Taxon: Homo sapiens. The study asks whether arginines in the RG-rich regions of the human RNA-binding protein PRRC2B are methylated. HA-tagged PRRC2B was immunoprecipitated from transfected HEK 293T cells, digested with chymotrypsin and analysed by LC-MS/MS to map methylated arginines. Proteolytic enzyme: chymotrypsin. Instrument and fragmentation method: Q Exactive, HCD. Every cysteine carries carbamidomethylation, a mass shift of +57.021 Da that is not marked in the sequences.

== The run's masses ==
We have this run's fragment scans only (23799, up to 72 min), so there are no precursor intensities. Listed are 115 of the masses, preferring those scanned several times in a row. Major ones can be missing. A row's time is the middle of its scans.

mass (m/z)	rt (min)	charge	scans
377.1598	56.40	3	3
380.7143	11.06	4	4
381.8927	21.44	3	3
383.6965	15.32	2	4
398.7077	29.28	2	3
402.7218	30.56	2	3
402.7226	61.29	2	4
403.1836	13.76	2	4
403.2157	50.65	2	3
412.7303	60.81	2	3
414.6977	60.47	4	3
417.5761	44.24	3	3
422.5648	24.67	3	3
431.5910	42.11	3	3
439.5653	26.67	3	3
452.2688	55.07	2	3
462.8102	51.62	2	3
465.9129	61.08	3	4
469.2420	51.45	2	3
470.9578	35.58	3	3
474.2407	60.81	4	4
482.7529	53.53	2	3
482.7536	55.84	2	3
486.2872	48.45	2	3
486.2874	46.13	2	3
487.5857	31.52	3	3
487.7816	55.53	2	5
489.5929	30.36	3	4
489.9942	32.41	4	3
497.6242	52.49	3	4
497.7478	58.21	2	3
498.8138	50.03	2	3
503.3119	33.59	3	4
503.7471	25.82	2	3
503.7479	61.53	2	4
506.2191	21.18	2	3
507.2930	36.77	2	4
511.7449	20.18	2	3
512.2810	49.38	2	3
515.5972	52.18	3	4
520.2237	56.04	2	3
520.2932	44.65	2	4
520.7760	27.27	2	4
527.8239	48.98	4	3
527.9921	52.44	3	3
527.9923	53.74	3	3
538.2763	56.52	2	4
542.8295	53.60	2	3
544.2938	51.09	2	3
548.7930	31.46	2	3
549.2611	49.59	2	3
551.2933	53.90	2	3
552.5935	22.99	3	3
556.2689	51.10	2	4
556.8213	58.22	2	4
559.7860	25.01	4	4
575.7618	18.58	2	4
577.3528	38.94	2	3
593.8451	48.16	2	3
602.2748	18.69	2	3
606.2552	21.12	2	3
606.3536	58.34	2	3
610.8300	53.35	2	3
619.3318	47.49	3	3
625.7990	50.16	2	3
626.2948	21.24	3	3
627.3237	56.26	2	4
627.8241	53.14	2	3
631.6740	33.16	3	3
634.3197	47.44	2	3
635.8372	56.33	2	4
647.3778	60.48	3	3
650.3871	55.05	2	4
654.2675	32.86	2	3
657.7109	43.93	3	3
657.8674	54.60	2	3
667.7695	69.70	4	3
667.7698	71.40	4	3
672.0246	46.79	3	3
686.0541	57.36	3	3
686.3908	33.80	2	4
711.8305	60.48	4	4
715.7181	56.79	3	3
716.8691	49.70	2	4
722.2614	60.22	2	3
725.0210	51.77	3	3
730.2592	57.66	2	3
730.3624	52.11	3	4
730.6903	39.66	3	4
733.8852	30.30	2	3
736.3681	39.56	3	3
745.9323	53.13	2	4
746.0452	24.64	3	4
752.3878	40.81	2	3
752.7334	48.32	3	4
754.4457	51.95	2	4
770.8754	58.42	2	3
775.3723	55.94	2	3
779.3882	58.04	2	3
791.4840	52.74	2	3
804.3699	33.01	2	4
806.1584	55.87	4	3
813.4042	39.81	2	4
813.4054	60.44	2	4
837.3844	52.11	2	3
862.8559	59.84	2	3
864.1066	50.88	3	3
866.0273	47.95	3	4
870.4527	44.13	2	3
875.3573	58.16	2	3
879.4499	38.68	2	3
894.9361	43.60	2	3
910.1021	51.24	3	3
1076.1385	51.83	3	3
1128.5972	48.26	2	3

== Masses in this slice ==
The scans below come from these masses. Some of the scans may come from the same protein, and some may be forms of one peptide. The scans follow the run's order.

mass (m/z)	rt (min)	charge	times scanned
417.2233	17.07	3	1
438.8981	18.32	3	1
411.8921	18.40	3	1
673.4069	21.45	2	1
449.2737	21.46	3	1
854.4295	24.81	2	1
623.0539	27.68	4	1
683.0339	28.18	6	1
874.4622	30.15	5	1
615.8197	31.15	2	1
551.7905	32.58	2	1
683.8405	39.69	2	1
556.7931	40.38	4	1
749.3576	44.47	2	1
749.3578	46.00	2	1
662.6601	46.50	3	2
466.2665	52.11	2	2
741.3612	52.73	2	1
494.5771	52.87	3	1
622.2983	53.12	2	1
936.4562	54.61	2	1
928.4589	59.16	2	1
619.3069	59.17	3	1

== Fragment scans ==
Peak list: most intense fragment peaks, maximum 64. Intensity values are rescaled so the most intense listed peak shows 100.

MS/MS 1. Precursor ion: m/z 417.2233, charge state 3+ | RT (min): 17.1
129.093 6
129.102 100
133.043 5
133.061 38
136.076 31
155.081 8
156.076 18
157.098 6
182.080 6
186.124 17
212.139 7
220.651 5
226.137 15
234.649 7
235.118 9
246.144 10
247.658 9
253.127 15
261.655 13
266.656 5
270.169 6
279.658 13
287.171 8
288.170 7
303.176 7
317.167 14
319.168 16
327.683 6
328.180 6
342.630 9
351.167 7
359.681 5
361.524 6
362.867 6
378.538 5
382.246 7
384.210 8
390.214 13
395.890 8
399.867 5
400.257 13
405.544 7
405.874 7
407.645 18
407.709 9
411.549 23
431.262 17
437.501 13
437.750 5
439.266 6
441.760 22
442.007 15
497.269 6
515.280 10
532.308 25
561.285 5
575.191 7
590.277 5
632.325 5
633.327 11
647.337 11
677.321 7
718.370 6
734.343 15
Ranking: {"KKQM[Oxidation]ADTGKLN": "99%"}
Peak labels: 129.102 [b2^2+], 133.061 [y1], 246.144 [y2], 266.656 [y5^2+], 287.171 [int(TGK)], 351.167 [b6-NH3^2+], 359.681 [b6^2+], 395.890 [p-CH4SO^3+], 400.257 [int(TGKL)], 411.549 [p-NH3^3+], 431.262 [y4], 515.280 [y5-NH3], 532.308 [y5], 561.285 [y10^2+], 647.337 [y6], 718.370 [y7]

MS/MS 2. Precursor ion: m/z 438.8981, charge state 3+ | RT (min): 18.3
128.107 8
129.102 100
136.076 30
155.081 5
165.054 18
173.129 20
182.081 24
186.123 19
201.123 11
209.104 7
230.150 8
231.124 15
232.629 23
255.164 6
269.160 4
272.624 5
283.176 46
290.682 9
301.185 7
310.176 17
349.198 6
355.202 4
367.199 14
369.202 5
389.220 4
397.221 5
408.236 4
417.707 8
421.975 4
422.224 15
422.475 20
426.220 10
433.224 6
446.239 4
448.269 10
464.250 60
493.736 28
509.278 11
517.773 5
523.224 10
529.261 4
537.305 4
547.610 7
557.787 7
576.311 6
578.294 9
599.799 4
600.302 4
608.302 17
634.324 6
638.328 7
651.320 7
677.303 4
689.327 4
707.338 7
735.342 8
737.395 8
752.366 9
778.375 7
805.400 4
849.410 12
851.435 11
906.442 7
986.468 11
Ranking: {"VTKHAAENPGKY": "99%"}
Peak labels: 136.076 [Imm-Y], 155.081 [int(PG)], 173.129 [a2], 182.081 [y1], 186.123 [int(GK)], 201.123 [b2], 209.104 [int(HA)], 230.150 [int(TK)], 232.629 [y4^2+], 269.160 [b5^2+], 283.176 [int(PGK)], 310.176 [y2], 367.199 [y3], 369.202 [b7^2+], 397.221 [int(NPGK)], 408.236 [int(KHAA)], 417.707 [b8-NH3^2+], 426.220 [b8^2+], 433.224 [p-NH3^3+], 446.239 [y4-H2O], 448.269 [b4-H2O], 464.250 [y4], 493.736 [y9^2+], 557.787 [y10^2+], 578.294 [y5], 599.799 [y11-NH3^2+], 600.302 [y11-NH3^2+ iso1], 608.302 [y11^2+], 689.327 [y6-H2O], 707.338 [y6], 737.395 [b7], 778.375 [y7], 849.410 [y8], 851.435 [b8], 986.468 [y9]

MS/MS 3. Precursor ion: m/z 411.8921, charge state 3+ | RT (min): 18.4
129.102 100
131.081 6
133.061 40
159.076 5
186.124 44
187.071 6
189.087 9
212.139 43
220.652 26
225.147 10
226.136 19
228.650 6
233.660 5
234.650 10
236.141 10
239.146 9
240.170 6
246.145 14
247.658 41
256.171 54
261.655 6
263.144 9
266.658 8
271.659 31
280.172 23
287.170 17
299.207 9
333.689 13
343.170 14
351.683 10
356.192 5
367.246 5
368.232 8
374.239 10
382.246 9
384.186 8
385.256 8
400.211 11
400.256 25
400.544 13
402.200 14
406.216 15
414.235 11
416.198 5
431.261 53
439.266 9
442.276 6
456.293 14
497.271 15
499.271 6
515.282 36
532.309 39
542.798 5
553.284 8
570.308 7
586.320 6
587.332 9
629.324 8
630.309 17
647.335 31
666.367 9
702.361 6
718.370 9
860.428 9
Compared with scan 1, this peptide measures about 15.99 Da lighter. Shared peaks include that scan's b2^2+, y1, y2, y4, y5, y5^2+, y6 and y7. Moved by the same mass, divided by the ion's charge: scan 1's b6^2+ to 351.683, y10^2+ to 553.284.
Ranking: {"KKQMADTGKLN": "99%"}
Peak labels: 129.102 [b2^2+], 131.081 [int(TG-CO)], 133.061 [y1], 159.076 [int(TG)], 186.124 [int(GK)], 187.071 [int(AD)], 240.170 [b2-NH3], 246.145 [y2], 266.658 [y5^2+], 287.170 [int(TGK)], 299.207 [int(GKL)], 343.170 [b6-NH3^2+], 351.683 [b6^2+], 367.246 [b3-H2O], 368.232 [b3-NH3], 374.239 [y3], 385.256 [b3], 400.256 [int(TGKL)], 402.200 [int(DTGK)], 406.216 [p-NH3^3+], 414.235 [y4-NH3], 431.261 [y4], 499.271 [b4-NH3], 515.282 [y5-NH3], 532.309 [y5], 542.798 [b10-NH3^2+], 553.284 [y10^2+], 570.308 [b5-NH3], 587.332 [b5], 629.324 [y6-H2O], 630.309 [y6-NH3], 647.335 [y6], 702.361 [b6], 718.370 [y7], 860.428 [b8]

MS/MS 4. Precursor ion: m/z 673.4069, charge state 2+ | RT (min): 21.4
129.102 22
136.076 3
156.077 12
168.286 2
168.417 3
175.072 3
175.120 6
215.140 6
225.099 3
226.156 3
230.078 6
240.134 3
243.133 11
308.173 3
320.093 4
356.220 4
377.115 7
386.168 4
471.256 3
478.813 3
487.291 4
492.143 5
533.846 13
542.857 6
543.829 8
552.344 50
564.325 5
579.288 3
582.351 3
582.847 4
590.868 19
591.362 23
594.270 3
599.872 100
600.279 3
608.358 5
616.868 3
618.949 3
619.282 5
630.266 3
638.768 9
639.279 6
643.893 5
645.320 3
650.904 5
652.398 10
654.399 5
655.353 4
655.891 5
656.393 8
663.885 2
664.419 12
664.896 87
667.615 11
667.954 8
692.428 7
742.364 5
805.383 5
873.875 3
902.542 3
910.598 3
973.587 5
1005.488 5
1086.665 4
Ranking: {"IEIAARKKRNF": "99%"}
Peak labels: 215.140 [a2], 243.133 [b2], 356.220 [b3], 487.291 [y8-NH3^2+], 533.846 [b9^2+], 543.829 [y9-NH3^2+], 552.344 [y9^2+], 564.325 [y4], 582.351 [b10-NH3^2+], 590.868 [b10^2+], 608.358 [y10-NH3^2+], 616.868 [y10^2+], 654.399 [b6], 664.896 [p-NH3^2+], 692.428 [y5], 902.542 [y7-NH3], 910.598 [b8], 973.587 [y8-NH3], 1086.665 [y9-NH3]

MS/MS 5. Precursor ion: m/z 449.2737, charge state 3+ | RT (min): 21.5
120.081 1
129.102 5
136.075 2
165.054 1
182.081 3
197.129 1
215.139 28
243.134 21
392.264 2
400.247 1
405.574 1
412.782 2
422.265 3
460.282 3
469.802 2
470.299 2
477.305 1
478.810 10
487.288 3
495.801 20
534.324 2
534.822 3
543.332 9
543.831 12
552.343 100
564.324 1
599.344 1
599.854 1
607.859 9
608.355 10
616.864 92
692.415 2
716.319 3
The same neutral mass as scan 4, in a different charge state and at about the same time. The peaks in common include scan 4's b2, y4, y5, y9^2+ and y10^2+.
Ranking: {"IEIAARKKRNF": "99%"}
Peak labels: 120.081 [Imm-F], 215.139 [a2], 243.134 [b2], 460.282 [y7^2+], 487.288 [y8-NH3^2+], 495.801 [y8^2+], 543.831 [y9-NH3^2+], 552.343 [y9^2+], 564.324 [y4], 607.859 [y10-H2O^2+], 608.355 [y10-NH3^2+], 616.864 [y10^2+], 692.415 [y5]

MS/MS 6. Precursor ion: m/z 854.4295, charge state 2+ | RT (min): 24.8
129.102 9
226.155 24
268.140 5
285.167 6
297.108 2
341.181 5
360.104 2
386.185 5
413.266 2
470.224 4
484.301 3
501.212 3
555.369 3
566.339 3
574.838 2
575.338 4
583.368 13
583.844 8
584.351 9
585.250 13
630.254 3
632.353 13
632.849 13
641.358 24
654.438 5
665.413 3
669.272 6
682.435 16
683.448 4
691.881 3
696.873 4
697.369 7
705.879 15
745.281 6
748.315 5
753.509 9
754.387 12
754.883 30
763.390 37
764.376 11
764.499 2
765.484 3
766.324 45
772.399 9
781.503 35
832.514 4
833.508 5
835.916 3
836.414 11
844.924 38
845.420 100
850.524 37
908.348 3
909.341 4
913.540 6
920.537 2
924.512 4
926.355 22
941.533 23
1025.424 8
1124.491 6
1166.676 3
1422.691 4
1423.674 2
Ranking: {"QRKAVVVCPKDEDY picked at isotope +1": "99%"}
Peak labels: 226.155 [int(PK)], 268.140 [b2-NH3], 285.167 [b2], 297.108 [y2], 341.181 [int(PKD)], 360.104 [int(DED)], 386.185 [int(CPK)], 413.266 [b3], 470.224 [int(PKDE)], 484.301 [b4], 501.212 [int(CPKD)], 555.369 [a5], 566.339 [b5-NH3], 574.838 [b10-H2O^2+], 575.338 [b10-H2O^2+ iso1], 583.368 [b5], 583.844 [b10^2+], 584.351 [b10^2+ iso1], 585.250 [int(PKDED)], 632.353 [b11-H2O^2+], 632.849 [b11-NH3^2+], 641.358 [b11^2+], 654.438 [a6], 665.413 [b6-NH3], 669.272 [y5], 682.435 [b6], 696.873 [b12-H2O^2+], 697.369 [b12-NH3^2+], 705.879 [b12^2+], 748.315 [y6-H2O], 753.509 [a7], 754.387 [b13-H2O^2+], 754.883 [b13-NH3^2+], 763.390 [b13^2+], 766.324 [y6], 781.503 [b7], 844.924 [p-H2O^2+], 845.420 [p-NH3^2+], 908.348 [y7-H2O], 913.540 [a8], 924.512 [b8-NH3], 926.355 [y7], 941.533 [b8], 1025.424 [y8], 1124.491 [y9], 1166.676 [b10], 1422.691 [y12]

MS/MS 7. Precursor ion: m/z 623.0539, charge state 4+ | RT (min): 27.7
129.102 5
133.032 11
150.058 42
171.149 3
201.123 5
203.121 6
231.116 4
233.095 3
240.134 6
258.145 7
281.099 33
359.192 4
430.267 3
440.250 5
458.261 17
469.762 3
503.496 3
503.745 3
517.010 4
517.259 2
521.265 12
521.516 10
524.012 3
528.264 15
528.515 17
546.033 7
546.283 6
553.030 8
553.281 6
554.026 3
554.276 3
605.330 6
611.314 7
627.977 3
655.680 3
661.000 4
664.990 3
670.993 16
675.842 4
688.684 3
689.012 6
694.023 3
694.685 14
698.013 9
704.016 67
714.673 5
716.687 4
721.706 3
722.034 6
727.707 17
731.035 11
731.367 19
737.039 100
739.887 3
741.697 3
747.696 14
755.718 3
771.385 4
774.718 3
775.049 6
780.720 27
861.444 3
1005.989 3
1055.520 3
Ranking: {"EDRVRGPKGPEEKKDCEVVMM": "99%"}
Peak labels: 150.058 [y1], 203.121 [int(VM-CO)], 231.116 [int(VM)], 240.134 [int(EK-H2O)], 258.145 [int(EK)], 281.099 [y2], 469.762 [b8^2+], 611.314 [b11^2+], 627.977 [b16^3+], 670.993 [b17^3+], 675.842 [b12^2+], 704.016 [b18^3+], 737.039 [b19^3+], 739.887 [b13^2+], 780.720 [b20^3+], 861.444 [b15^2+], 1005.989 [b17^2+], 1055.520 [b18^2+]

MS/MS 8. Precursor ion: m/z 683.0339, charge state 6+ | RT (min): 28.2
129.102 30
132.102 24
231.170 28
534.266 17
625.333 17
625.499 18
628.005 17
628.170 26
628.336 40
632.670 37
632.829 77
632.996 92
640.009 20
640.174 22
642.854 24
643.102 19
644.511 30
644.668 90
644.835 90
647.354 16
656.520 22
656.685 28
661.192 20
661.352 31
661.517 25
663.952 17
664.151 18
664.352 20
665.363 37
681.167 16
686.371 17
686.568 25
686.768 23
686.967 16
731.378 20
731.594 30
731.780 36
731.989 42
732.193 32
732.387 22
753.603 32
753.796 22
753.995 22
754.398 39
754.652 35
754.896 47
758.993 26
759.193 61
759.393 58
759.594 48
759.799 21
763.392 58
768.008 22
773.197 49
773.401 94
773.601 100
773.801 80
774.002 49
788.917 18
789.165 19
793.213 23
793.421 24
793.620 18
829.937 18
Ranking: {"QRKAVVVCPKDEDYKQRTQKKAEVEGKDLPEHAVL picked at isotope +1": "60%", "other": "40%"}
Peak labels: 132.102 [y1], 231.170 [y2], 647.354 [y6-H2O], 665.363 [y6], 754.398 [b13-H2O^2+], 754.896 [b13-H2O^2+ iso1], 763.392 [b13^2+]

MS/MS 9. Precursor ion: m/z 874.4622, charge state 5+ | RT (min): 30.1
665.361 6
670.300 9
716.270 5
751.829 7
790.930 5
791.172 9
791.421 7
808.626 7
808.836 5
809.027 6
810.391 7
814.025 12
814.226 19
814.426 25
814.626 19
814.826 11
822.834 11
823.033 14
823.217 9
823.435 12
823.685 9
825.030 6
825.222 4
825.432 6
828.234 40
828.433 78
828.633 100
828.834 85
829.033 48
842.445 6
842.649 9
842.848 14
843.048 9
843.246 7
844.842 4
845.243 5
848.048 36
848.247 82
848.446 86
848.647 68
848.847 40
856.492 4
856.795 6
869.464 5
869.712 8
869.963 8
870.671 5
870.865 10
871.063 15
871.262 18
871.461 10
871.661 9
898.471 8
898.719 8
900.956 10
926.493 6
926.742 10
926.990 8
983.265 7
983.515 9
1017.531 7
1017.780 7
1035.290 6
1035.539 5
Ranking: {"AGFQRKAVVVCPKDEDYKQRTQKKAEVEGKDLPEHAVL picked at isotope +1": "10%", "AGFQRKAVVVCPKDEDYKQ[Deamidated]RTQKKAEVEGKDLPEHAVL": "10%", "AGFQRKAVVVCPKDEDYKQRTQ[Deamidated]KKAEVEGKDLPEHAVL": "10%", "other": "70%"}
Peak labels (best match): 665.361 [y6], 848.647 [y36^5+], 848.847 [y36^5+ iso1], 870.671 [p-H2O^5+], 870.865 [p-NH3^5+], 871.063 [p-NH3^5+ iso1], 871.262 [p-NH3^5+ iso2], 871.461 [p-NH3^5+ iso3], 900.956 [b16^2+]

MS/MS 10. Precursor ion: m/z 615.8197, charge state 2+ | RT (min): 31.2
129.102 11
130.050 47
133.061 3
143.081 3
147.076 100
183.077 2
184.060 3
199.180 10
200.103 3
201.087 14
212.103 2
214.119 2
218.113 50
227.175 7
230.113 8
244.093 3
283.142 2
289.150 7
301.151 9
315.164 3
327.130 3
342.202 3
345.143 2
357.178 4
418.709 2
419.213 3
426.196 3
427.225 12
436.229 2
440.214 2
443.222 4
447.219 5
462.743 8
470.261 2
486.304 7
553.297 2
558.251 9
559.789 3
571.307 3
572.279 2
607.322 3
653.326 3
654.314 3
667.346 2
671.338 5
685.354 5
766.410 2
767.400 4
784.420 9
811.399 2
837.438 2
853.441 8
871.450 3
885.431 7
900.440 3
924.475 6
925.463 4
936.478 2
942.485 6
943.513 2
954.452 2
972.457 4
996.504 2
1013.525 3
Ranking: {"ILDQTNVSAAAQ": "99%"}
Peak labels: 130.050 [y1-NH3], 143.081 [int(AA)], 147.076 [y1], 199.180 [a2], 200.103 [y2-H2O], 201.087 [y2-NH3], 212.103 [int(QT-H2O)], 214.119 [int(NV)], 218.113 [y2], 227.175 [b2], 230.113 [int(QT)], 244.093 [int(DQ)], 283.142 [int(NVS-H2O)], 289.150 [y3], 301.151 [int(NVS)], 315.164 [int(TNV)], 342.202 [b3], 357.178 [int(LDQ)], 443.222 [int(QTNV)], 447.219 [y5], 470.261 [b4], 553.297 [b5-H2O], 571.307 [b5], 667.346 [b6-H2O], 685.354 [b6], 766.410 [b7-H2O], 767.400 [b7-NH3], 784.420 [b7], 853.441 [b8-H2O], 871.450 [b8], 924.475 [b9-H2O], 925.463 [b9-NH3], 942.485 [b9], 996.504 [b10-NH3], 1013.525 [b10]

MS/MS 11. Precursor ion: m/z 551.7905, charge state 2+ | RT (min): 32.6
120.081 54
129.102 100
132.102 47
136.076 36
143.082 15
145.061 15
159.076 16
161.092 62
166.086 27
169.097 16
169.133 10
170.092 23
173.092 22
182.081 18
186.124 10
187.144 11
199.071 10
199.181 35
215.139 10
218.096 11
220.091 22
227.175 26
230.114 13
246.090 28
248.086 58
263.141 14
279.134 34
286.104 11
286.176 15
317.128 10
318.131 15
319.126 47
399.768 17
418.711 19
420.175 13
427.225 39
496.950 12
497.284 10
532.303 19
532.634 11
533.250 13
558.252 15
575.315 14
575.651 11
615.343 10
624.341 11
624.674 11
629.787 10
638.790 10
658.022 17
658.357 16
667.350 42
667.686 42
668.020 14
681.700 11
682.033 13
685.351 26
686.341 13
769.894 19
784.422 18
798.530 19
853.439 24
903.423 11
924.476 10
Against scan 10, the neutral mass is about 128.06 Da lighter. Recurring here: that scan's b2, b6 and b7. Shifted by that mass: scan 10's y3 to 161.092 (y2 here).
Ranking: {"ILDQTNVSAAA": "85%", "other": "15%"}
Peak labels: 143.082 [y2-H2O], 161.092 [y2], 199.181 [a2], 227.175 [b2], 667.350 [b6-H2O], 685.351 [b6], 784.422 [b7], 853.439 [b8-H2O], 924.476 [b9-H2O]

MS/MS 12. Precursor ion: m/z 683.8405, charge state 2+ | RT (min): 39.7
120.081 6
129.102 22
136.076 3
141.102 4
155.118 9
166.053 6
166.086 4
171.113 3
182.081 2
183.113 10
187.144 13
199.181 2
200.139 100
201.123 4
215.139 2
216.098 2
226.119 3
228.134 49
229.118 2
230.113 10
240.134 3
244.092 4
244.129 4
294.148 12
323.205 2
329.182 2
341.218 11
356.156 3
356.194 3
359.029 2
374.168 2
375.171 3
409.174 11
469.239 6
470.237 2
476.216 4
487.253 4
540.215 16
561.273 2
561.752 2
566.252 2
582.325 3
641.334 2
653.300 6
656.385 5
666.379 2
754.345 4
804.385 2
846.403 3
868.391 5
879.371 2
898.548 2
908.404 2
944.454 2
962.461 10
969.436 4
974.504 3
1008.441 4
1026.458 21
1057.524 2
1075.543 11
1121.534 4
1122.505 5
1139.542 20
Ranking: {"NILGTNTIMDKM[Oxidation]": "99%"}
Peak labels: 166.053 [y1], 171.113 [int(LG)], 187.144 [int(TI-CO)], 200.139 [a2], 215.139 [int(TI)], 216.098 [int(TN)], 228.134 [b2], 244.129 [int(DK)], 294.148 [y2], 323.205 [b3-H2O], 329.182 [int(NTI)], 341.218 [b3], 374.168 [int(GTNT)], 375.171 [int(MDK)], 409.174 [y3], 476.216 [y8-H2O^2+], 540.215 [y4], 561.273 [y10-H2O^2+], 653.300 [y5], 754.345 [y6], 868.391 [y7], 962.461 [y9-CH4SO], 969.436 [y8], 1008.441 [y9-H2O], 1026.458 [y9], 1075.543 [y10-CH4SO], 1121.534 [y10-H2O], 1139.542 [y10]

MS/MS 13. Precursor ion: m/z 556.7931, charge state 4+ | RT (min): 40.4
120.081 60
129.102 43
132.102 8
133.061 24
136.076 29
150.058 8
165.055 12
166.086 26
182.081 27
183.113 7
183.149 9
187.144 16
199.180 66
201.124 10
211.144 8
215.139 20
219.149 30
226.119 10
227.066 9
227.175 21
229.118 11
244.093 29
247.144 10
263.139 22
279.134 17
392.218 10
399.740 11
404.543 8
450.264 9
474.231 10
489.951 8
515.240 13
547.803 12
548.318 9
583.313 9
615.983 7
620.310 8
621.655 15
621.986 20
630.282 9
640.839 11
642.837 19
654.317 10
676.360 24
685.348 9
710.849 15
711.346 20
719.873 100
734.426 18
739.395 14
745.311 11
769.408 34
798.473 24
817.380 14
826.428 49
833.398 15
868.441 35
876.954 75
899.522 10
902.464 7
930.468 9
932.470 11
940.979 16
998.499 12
Ranking: {"ILDQTNVSAAAQRRKMCLF picked at isotope +2": "99%"}
Peak labels: 120.081 [Imm-F], 166.086 [y1], 199.180 [a2], 201.124 [int(LD-CO)], 227.175 [b2], 229.118 [int(LD)], 244.093 [int(DQ)], 640.839 [y10^2+], 676.360 [y11^2+], 685.348 [b6], 719.873 [y12^2+], 769.408 [y13^2+], 826.428 [y14^2+], 868.441 [y15-NH3^2+], 876.954 [y15^2+], 932.470 [y16-NH3^2+], 940.979 [y16^2+], 998.499 [y17^2+]

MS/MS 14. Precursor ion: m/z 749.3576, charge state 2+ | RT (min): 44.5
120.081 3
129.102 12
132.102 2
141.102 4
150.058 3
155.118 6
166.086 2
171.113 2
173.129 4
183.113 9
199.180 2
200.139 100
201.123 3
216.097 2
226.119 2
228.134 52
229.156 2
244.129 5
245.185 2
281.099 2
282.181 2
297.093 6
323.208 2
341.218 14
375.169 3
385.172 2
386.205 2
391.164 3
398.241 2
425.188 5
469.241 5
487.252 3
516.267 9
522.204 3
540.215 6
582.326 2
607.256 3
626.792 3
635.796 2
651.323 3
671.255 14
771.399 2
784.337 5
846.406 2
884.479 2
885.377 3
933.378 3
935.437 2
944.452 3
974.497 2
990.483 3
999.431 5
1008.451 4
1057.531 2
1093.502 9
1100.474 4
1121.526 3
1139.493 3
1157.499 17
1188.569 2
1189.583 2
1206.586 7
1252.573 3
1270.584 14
Against scan 12, this peptide measures about 131.03 Da heavier. The peaks in common include scan 12's b2 and b3. Moved by the same mass: that scan's y1 to 297.093 (y2 here), y2 to 425.188 (y3 here), y3 to 540.215 (y4 here), y4 to 671.255 (y5 here), y5 to 784.337 (y6 here).
Ranking: {"NILGTNTIMDKM[Oxidation]M": "90%", "NILGTNTIMDKMM[Oxidation]": "5%"}
Localization is not certain.
Peak labels (best match): 150.058 [y1], 171.113 [int(LG)], 200.139 [a2], 216.097 [int(TN)], 228.134 [b2], 244.129 [int(DK)], 297.093 [y2], 323.208 [b3-H2O], 341.218 [b3], 375.169 [int(MDK)], 386.205 [int(LGTN)], 391.164 [int(DKM[Oxidation])], 398.241 [b4], 425.188 [y3], 522.204 [y4-H2O], 540.215 [y4], 607.256 [y5-CH4SO], 626.792 [y11-H2O^2+], 635.796 [y11^2+], 671.255 [y5], 784.337 [y6], 935.437 [y8-CH4SO], 999.431 [y8], 1093.502 [y10-CH4SO], 1100.474 [y9], 1139.493 [y10-H2O], 1157.499 [y10], 1206.586 [y11-CH4SO], 1252.573 [y11-H2O], 1270.584 [y11]

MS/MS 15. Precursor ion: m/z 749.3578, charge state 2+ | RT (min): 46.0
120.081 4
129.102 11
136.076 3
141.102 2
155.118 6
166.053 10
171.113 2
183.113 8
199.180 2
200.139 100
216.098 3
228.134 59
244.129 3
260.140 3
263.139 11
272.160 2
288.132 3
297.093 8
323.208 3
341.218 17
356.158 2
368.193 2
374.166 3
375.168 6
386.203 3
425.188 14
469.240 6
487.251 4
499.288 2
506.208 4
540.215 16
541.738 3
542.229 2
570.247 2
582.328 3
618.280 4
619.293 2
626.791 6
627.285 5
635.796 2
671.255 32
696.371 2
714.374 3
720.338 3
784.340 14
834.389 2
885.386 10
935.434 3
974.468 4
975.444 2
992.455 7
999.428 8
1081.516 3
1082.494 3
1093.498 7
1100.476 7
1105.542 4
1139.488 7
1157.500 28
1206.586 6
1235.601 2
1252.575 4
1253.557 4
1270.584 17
Same precursor as scan 14, but 2 min later. A modification may sit on another residue here, which would move the fragments between the two sites. Recurring here: scan 14's y4, y5, y6, y8, y9, y10, y11 and y11^2+.
Ranking: {"NILGTNTIMDKMM[Oxidation]": "95%"}
Peak labels: 166.053 [y1], 171.113 [int(LG)], 200.139 [a2], 216.098 [int(TN)], 228.134 [b2], 244.129 [int(DK)], 272.160 [int(LGT)], 297.093 [y2], 323.208 [b3-H2O], 341.218 [b3], 374.166 [int(GTNT)], 375.168 [int(MDK)], 386.203 [int(LGTN)], 425.188 [y3], 499.288 [b5], 506.208 [int(MDKM)], 540.215 [y4], 541.738 [y9-H2O^2+], 542.229 [y9-NH3^2+], 570.247 [y10-H2O^2+], 626.791 [y11-H2O^2+], 627.285 [y11-NH3^2+], 635.796 [y11^2+], 671.255 [y5], 696.371 [b7-H2O], 714.374 [b7], 720.338 [y6-CH4SO], 784.340 [y6], 885.386 [y7], 935.434 [y8-CH4SO], 999.428 [y8], 1093.498 [y10-CH4SO], 1100.476 [y9], 1139.488 [y10-H2O], 1157.500 [y10], 1206.586 [y11-CH4SO], 1252.575 [y11-H2O], 1253.557 [y11-NH3], 1270.584 [y11]

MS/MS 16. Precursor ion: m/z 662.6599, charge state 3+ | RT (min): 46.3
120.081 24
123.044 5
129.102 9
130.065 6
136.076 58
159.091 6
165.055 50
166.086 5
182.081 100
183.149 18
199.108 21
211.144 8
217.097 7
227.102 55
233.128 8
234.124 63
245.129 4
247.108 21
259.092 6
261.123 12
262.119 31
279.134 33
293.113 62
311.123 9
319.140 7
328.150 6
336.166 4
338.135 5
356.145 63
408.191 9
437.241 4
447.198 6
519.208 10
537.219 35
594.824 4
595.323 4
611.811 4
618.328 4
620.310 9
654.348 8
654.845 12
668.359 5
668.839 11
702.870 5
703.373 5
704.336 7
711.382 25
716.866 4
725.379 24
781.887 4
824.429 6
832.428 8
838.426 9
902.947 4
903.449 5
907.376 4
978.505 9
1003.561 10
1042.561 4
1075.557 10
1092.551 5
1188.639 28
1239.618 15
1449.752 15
Ranking: {"NFGQKEKPYFPIPEEY": "99%"}
Peak labels: 120.081 [Imm-F], 136.076 [Imm-Y], 182.081 [y1], 183.149 [int(PI-CO)], 199.108 [int(PE-CO)], 211.144 [int(PI)], 227.102 [int(PE)], 233.128 [int(PY-CO)], 234.124 [a2], 245.129 [int(FP)], 259.092 [int(EE)], 261.123 [int(PY)], 262.119 [b2], 293.113 [y2-H2O], 311.123 [y2], 319.140 [b3], 338.135 [int(PEE-H2O)], 356.145 [int(PEE)], 408.191 [int(PYF)], 437.241 [int(PIPE)], 447.198 [b4], 519.208 [y4-H2O], 537.219 [y4], 618.328 [int(PYFPI)], 620.310 [b10^2+], 668.839 [b11^2+], 704.336 [b6], 716.866 [b12-NH3^2+], 725.379 [b12^2+], 832.428 [b7], 838.426 [b14^2+], 902.947 [b15^2+], 903.449 [b15^2+ iso1], 1092.551 [b9], 1239.618 [b10], 1449.752 [b12]

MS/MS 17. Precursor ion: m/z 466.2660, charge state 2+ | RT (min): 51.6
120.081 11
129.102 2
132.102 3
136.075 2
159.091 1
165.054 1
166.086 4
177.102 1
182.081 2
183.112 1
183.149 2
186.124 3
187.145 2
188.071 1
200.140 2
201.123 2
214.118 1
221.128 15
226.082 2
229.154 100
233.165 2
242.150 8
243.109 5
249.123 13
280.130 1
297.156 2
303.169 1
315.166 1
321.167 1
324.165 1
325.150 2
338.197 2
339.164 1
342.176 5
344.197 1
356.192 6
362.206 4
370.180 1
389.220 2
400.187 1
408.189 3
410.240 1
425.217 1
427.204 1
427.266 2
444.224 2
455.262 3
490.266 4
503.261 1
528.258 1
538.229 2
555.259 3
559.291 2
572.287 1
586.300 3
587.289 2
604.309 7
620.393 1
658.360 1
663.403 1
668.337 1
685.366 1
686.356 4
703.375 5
Ranking: {"TFIQNVPL": "99%"}
Peak labels: 120.081 [Imm-F], 132.102 [y1], 186.124 [int(NV-CO)], 214.118 [int(NV)], 221.128 [a2], 229.154 [y2], 242.150 [int(IQ)], 243.109 [int(QN)], 249.123 [b2], 342.176 [int(QNV)], 344.197 [b3-H2O], 356.192 [int(IQN)], 362.206 [b3], 389.220 [int(FIQ)], 455.262 [int(IQNV)], 490.266 [b4], 503.261 [int(FIQN)], 586.300 [b5-H2O], 604.309 [b5], 685.366 [b6-H2O], 686.356 [b6-NH3], 703.375 [b6]

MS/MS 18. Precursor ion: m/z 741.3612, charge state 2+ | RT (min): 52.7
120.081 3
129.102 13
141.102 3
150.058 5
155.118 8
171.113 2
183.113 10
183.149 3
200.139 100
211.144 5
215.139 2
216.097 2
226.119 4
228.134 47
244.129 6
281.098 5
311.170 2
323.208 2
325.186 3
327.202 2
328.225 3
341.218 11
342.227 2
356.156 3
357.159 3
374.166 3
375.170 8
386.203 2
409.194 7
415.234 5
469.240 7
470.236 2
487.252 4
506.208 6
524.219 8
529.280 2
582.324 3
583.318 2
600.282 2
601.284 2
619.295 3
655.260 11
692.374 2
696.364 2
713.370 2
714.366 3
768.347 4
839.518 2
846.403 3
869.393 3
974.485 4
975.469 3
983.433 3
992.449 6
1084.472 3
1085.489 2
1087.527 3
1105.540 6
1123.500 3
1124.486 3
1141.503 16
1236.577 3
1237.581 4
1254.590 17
Relative to scan 14, this peptide measures about 15.99 Da lighter. Shared peaks include that scan's b2, b3 and y1. Moved by the same mass: scan 14's y2 to 281.098, y3 to 409.194, y4 to 524.219, y5 to 655.260, y6 to 768.347.
Ranking: {"NILGTNTIMDKMM": "99%"}
Peak labels: 150.058 [y1], 171.113 [int(LG)], 200.139 [a2], 215.139 [int(TI)], 216.097 [int(TN)], 228.134 [b2], 244.129 [int(DK)], 281.098 [y2], 323.208 [b3-H2O], 341.218 [b3], 374.166 [int(GTNT)], 375.170 [int(MDK)], 386.203 [int(LGTN)], 409.194 [y3], 506.208 [y4-H2O], 524.219 [y4], 655.260 [y5], 696.364 [b7-H2O], 768.347 [y6], 869.393 [y7], 983.433 [y8], 1084.472 [y9], 1123.500 [y10-H2O], 1124.486 [y10-NH3], 1141.503 [y10], 1236.577 [y11-H2O], 1237.581 [y11-H2O iso1], 1254.590 [y11]

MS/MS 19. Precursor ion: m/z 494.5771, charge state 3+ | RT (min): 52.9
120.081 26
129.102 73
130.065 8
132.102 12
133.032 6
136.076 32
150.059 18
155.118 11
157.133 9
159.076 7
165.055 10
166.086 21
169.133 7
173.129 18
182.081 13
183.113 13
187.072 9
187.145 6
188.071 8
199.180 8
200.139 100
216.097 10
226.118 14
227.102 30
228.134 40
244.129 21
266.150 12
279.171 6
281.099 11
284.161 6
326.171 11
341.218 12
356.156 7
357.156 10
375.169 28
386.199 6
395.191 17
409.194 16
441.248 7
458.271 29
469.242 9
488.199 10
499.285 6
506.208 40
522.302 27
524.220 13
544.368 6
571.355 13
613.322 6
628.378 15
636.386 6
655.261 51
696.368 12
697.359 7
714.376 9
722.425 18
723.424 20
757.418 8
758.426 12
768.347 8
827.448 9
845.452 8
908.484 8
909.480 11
Same neutral mass as scan 18, at another charge and at about the same time. Shared peaks include that scan's b2, b3, y1, y2, y3, y4, y5 and y6.
Ranking: {"NILGTNTIMDKMM": "99%"}
Peak labels: 150.059 [y1], 200.139 [a2], 228.134 [b2], 281.099 [y2], 341.218 [b3], 375.169 [int(MDK)], 409.194 [y3], 499.285 [b5], 506.208 [y4-H2O], 524.220 [y4], 613.322 [b6], 655.261 [y5], 696.368 [b7-H2O], 697.359 [b7-NH3], 714.376 [b7], 768.347 [y6]

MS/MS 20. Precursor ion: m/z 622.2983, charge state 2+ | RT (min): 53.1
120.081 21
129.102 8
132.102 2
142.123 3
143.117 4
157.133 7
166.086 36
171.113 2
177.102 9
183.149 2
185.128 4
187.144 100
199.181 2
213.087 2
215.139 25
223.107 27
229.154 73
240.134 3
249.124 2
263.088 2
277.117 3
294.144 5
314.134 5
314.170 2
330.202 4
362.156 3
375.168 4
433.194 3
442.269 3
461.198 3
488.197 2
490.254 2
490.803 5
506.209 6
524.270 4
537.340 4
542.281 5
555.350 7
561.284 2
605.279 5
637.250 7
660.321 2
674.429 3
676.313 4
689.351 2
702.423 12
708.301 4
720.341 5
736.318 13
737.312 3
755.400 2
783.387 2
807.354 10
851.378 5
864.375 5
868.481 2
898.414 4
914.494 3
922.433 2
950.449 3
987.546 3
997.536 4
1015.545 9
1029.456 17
Ranking: {"TIMDKMMVAGF": "99%"}
Peak labels: 120.081 [Imm-F], 143.117 [int(VA-CO)], 166.086 [y1], 171.113 [int(VA)], 187.144 [a2], 215.139 [b2], 223.107 [y2], 263.088 [int(MM)], 294.144 [y3], 362.156 [int(MMV)], 375.168 [int(MDK)], 433.194 [int(MMVA)], 490.254 [int(KMMV)], 506.209 [int(MDKM)], 720.341 [b6], 783.387 [y7], 851.378 [b7], 898.414 [y8], 950.449 [b8], 1029.456 [y9]

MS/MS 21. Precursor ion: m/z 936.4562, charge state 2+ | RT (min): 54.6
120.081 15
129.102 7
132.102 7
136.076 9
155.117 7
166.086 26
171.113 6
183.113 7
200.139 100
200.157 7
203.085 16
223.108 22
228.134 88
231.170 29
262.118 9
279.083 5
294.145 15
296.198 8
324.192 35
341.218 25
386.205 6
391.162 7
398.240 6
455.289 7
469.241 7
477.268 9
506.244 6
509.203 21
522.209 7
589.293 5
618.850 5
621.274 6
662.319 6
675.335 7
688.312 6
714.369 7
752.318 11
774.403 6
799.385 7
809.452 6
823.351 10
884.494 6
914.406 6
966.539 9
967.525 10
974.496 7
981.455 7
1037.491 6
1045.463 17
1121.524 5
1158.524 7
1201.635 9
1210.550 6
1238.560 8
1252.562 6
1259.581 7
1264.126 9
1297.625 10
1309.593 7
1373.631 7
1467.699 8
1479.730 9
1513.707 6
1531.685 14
Relative to scan 15, the neutral mass is about 374.20 Da heavier. Shared peaks include that scan's b2, b3 and b7. Moved by the same mass: that scan's y3 to 799.385 (y7 here), y4 to 914.406 (y8 here), y5 to 1045.463 (y9 here), y6 to 1158.524 (y10 here), y7 to 1259.581 (y11 here).
Ranking: {"NILGTNTIMDKM[Oxidation]MVAGF": "60%", "NILGTNTIMDKMM[Oxidation]VAGF": "40%"}
Localization is not certain.
Peak labels (best match): 120.081 [Imm-F], 166.086 [y1], 171.113 [int(LG)], 200.139 [a2], 223.108 [y2], 228.134 [b2], 279.083 [int(M[Oxidation]M)], 294.145 [y3], 324.192 [b3-NH3], 341.218 [b3], 386.205 [int(LGTN)], 391.162 [int(DKM[Oxidation])], 398.240 [b4], 506.244 [int(KM[Oxidation]MV)], 714.369 [b7], 799.385 [y7], 809.452 [b8-H2O], 914.406 [y8], 981.455 [y9-CH4SO], 1045.463 [y9], 1158.524 [y10], 1201.635 [b11], 1259.581 [y11], 1373.631 [y12], 1467.699 [y14-CH4SO], 1513.707 [y14-H2O], 1531.685 [y14]

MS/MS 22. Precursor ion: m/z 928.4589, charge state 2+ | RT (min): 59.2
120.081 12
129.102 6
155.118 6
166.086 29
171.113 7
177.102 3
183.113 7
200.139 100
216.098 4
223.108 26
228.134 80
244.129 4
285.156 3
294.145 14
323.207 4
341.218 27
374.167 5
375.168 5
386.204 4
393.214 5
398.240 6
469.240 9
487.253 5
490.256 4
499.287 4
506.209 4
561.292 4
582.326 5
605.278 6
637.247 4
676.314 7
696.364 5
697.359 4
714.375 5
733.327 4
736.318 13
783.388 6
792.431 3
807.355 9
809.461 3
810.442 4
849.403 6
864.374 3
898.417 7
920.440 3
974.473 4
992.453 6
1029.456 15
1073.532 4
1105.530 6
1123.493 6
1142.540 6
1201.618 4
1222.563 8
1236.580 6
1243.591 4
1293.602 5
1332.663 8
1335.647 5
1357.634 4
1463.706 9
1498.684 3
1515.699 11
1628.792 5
Relative to scan 19, the neutral mass is about 374.19 Da heavier. The peaks in common include scan 19's b2, b3, b5 and b7. Moved by the same mass: scan 19's y3 to 783.388 (y7 here), y4 to 898.417 (y8 here), y5 to 1029.456 (y9 here), y6 to 1142.540 (y10 here).
Ranking: {"NILGTNTIMDKMMVAGF": "99%"}
Peak labels: 120.081 [Imm-F], 166.086 [y1], 171.113 [int(LG)], 200.139 [a2], 216.098 [int(TN)], 223.108 [y2], 228.134 [b2], 244.129 [int(DK)], 294.145 [y3], 323.207 [b3-H2O], 341.218 [b3], 374.167 [int(GTNT)], 375.168 [int(MDK)], 386.204 [int(LGTN)], 393.214 [y4], 398.240 [b4], 499.287 [b5], 506.209 [int(MDKM)], 696.364 [b7-H2O], 714.375 [b7], 783.388 [y7], 810.442 [b8-NH3], 898.417 [y8], 1029.456 [y9], 1073.532 [b10], 1142.540 [y10], 1201.618 [b11], 1243.591 [y11], 1332.663 [b12], 1357.634 [y12], 1463.706 [b13], 1498.684 [y14-NH3], 1515.699 [y14], 1628.792 [y15]

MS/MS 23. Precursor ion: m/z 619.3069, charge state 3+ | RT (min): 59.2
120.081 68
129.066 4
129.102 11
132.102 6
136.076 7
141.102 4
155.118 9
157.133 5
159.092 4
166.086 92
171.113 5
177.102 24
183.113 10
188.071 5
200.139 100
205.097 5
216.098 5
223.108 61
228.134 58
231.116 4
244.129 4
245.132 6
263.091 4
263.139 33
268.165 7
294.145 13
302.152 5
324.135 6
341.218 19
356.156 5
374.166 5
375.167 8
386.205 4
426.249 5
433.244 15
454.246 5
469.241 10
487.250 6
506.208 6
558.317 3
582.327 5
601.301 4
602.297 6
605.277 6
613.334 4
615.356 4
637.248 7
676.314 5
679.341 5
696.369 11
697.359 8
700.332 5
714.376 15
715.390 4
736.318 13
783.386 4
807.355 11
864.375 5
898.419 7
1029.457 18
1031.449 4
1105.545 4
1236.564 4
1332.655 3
Same neutral mass as scan 22, at another charge and at about the same time. The peaks in common include scan 22's b7, b12, y1, y2, y3, y7, y8 and y9.
Ranking: {"NILGTNTIMDKMMVAGF": "99%"}
Peak labels: 120.081 [Imm-F], 129.066 [int(AG)], 166.086 [y1], 171.113 [int(LG)], 200.139 [a2], 205.097 [y2-H2O], 216.098 [int(TN)], 223.108 [y2], 228.134 [b2], 231.116 [int(MV)], 244.129 [int(DK)], 245.132 [int(IM)], 294.145 [y3], 302.152 [int(MVA)], 341.218 [b3], 374.166 [int(GTNT)], 375.167 [int(MDK)], 386.205 [int(LGTN)], 506.208 [int(MDKM)], 613.334 [b6], 696.369 [b7-H2O], 714.376 [b7], 783.386 [y7], 898.419 [y8], 1029.457 [y9], 1332.655 [b12]

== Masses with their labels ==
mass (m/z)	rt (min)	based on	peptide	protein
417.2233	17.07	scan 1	KKQM[Oxidation]ADTGKLN	HNRNPU
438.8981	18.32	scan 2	VTKHAAENPGKY	HNRNPU
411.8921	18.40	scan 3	KKQMADTGKLN	HNRNPU
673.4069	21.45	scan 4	IEIAARKKRNF	HNRNPU
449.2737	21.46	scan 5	IEIAARKKRNF	HNRNPU
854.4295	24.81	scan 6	QRKAVVVCPKDEDY picked at isotope +1	HNRNPU
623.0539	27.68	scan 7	EDRVRGPKGPEEKKDCEVVMM	HNRNPU
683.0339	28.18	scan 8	QRKAVVVCPKDEDYKQRTQKKAEVEGKDLPEHAVL picked at isotope +1 (uncertain)	HNRNPU, if the peptide is right
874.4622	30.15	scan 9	AGFQRKAVVVCPKDEDYKQRTQKKAEVEGKDLPEHAVL picked at isotope +1 (only a guess)	HNRNPU, if the peptide is right
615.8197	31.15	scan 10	ILDQTNVSAAAQ	HNRNPU
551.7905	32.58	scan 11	ILDQTNVSAAA	HNRNPU
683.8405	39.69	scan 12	NILGTNTIMDKM[Oxidation]	HNRNPU
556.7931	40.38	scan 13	ILDQTNVSAAAQRRKMCLF picked at isotope +2	HNRNPU
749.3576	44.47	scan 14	NILGTNTIMDKM[Oxidation]M (site uncertain)	HNRNPU
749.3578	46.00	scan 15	NILGTNTIMDKMM[Oxidation]	HNRNPU
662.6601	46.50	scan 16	NFGQKEKPYFPIPEEY	HNRNPU
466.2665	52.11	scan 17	TFIQNVPL	HNRNPU
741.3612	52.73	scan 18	NILGTNTIMDKMM	HNRNPU
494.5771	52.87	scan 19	NILGTNTIMDKMM	HNRNPU
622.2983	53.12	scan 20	TIMDKMMVAGF	HNRNPU
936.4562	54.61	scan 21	NILGTNTIMDKM[Oxidation]MVAGF (site uncertain)	HNRNPU
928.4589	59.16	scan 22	NILGTNTIMDKMMVAGF	HNRNPU
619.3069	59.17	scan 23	NILGTNTIMDKMMVAGF	HNRNPU

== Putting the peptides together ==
- Scans 1, 2, 3, 4, 5, 6, 7, 10, 11, 12, 13, 14, 15, 16, 17, 18, 19, 20, 21, 22 and 23: 14 peptides of Heterogeneous nuclear ribonucleoprotein U (HNRNPU, Q00839). These scans cover residues 458-502, 514-553, 567-596 and 600-613 of its 825 residues. Scans 8 and 9 may belong here too.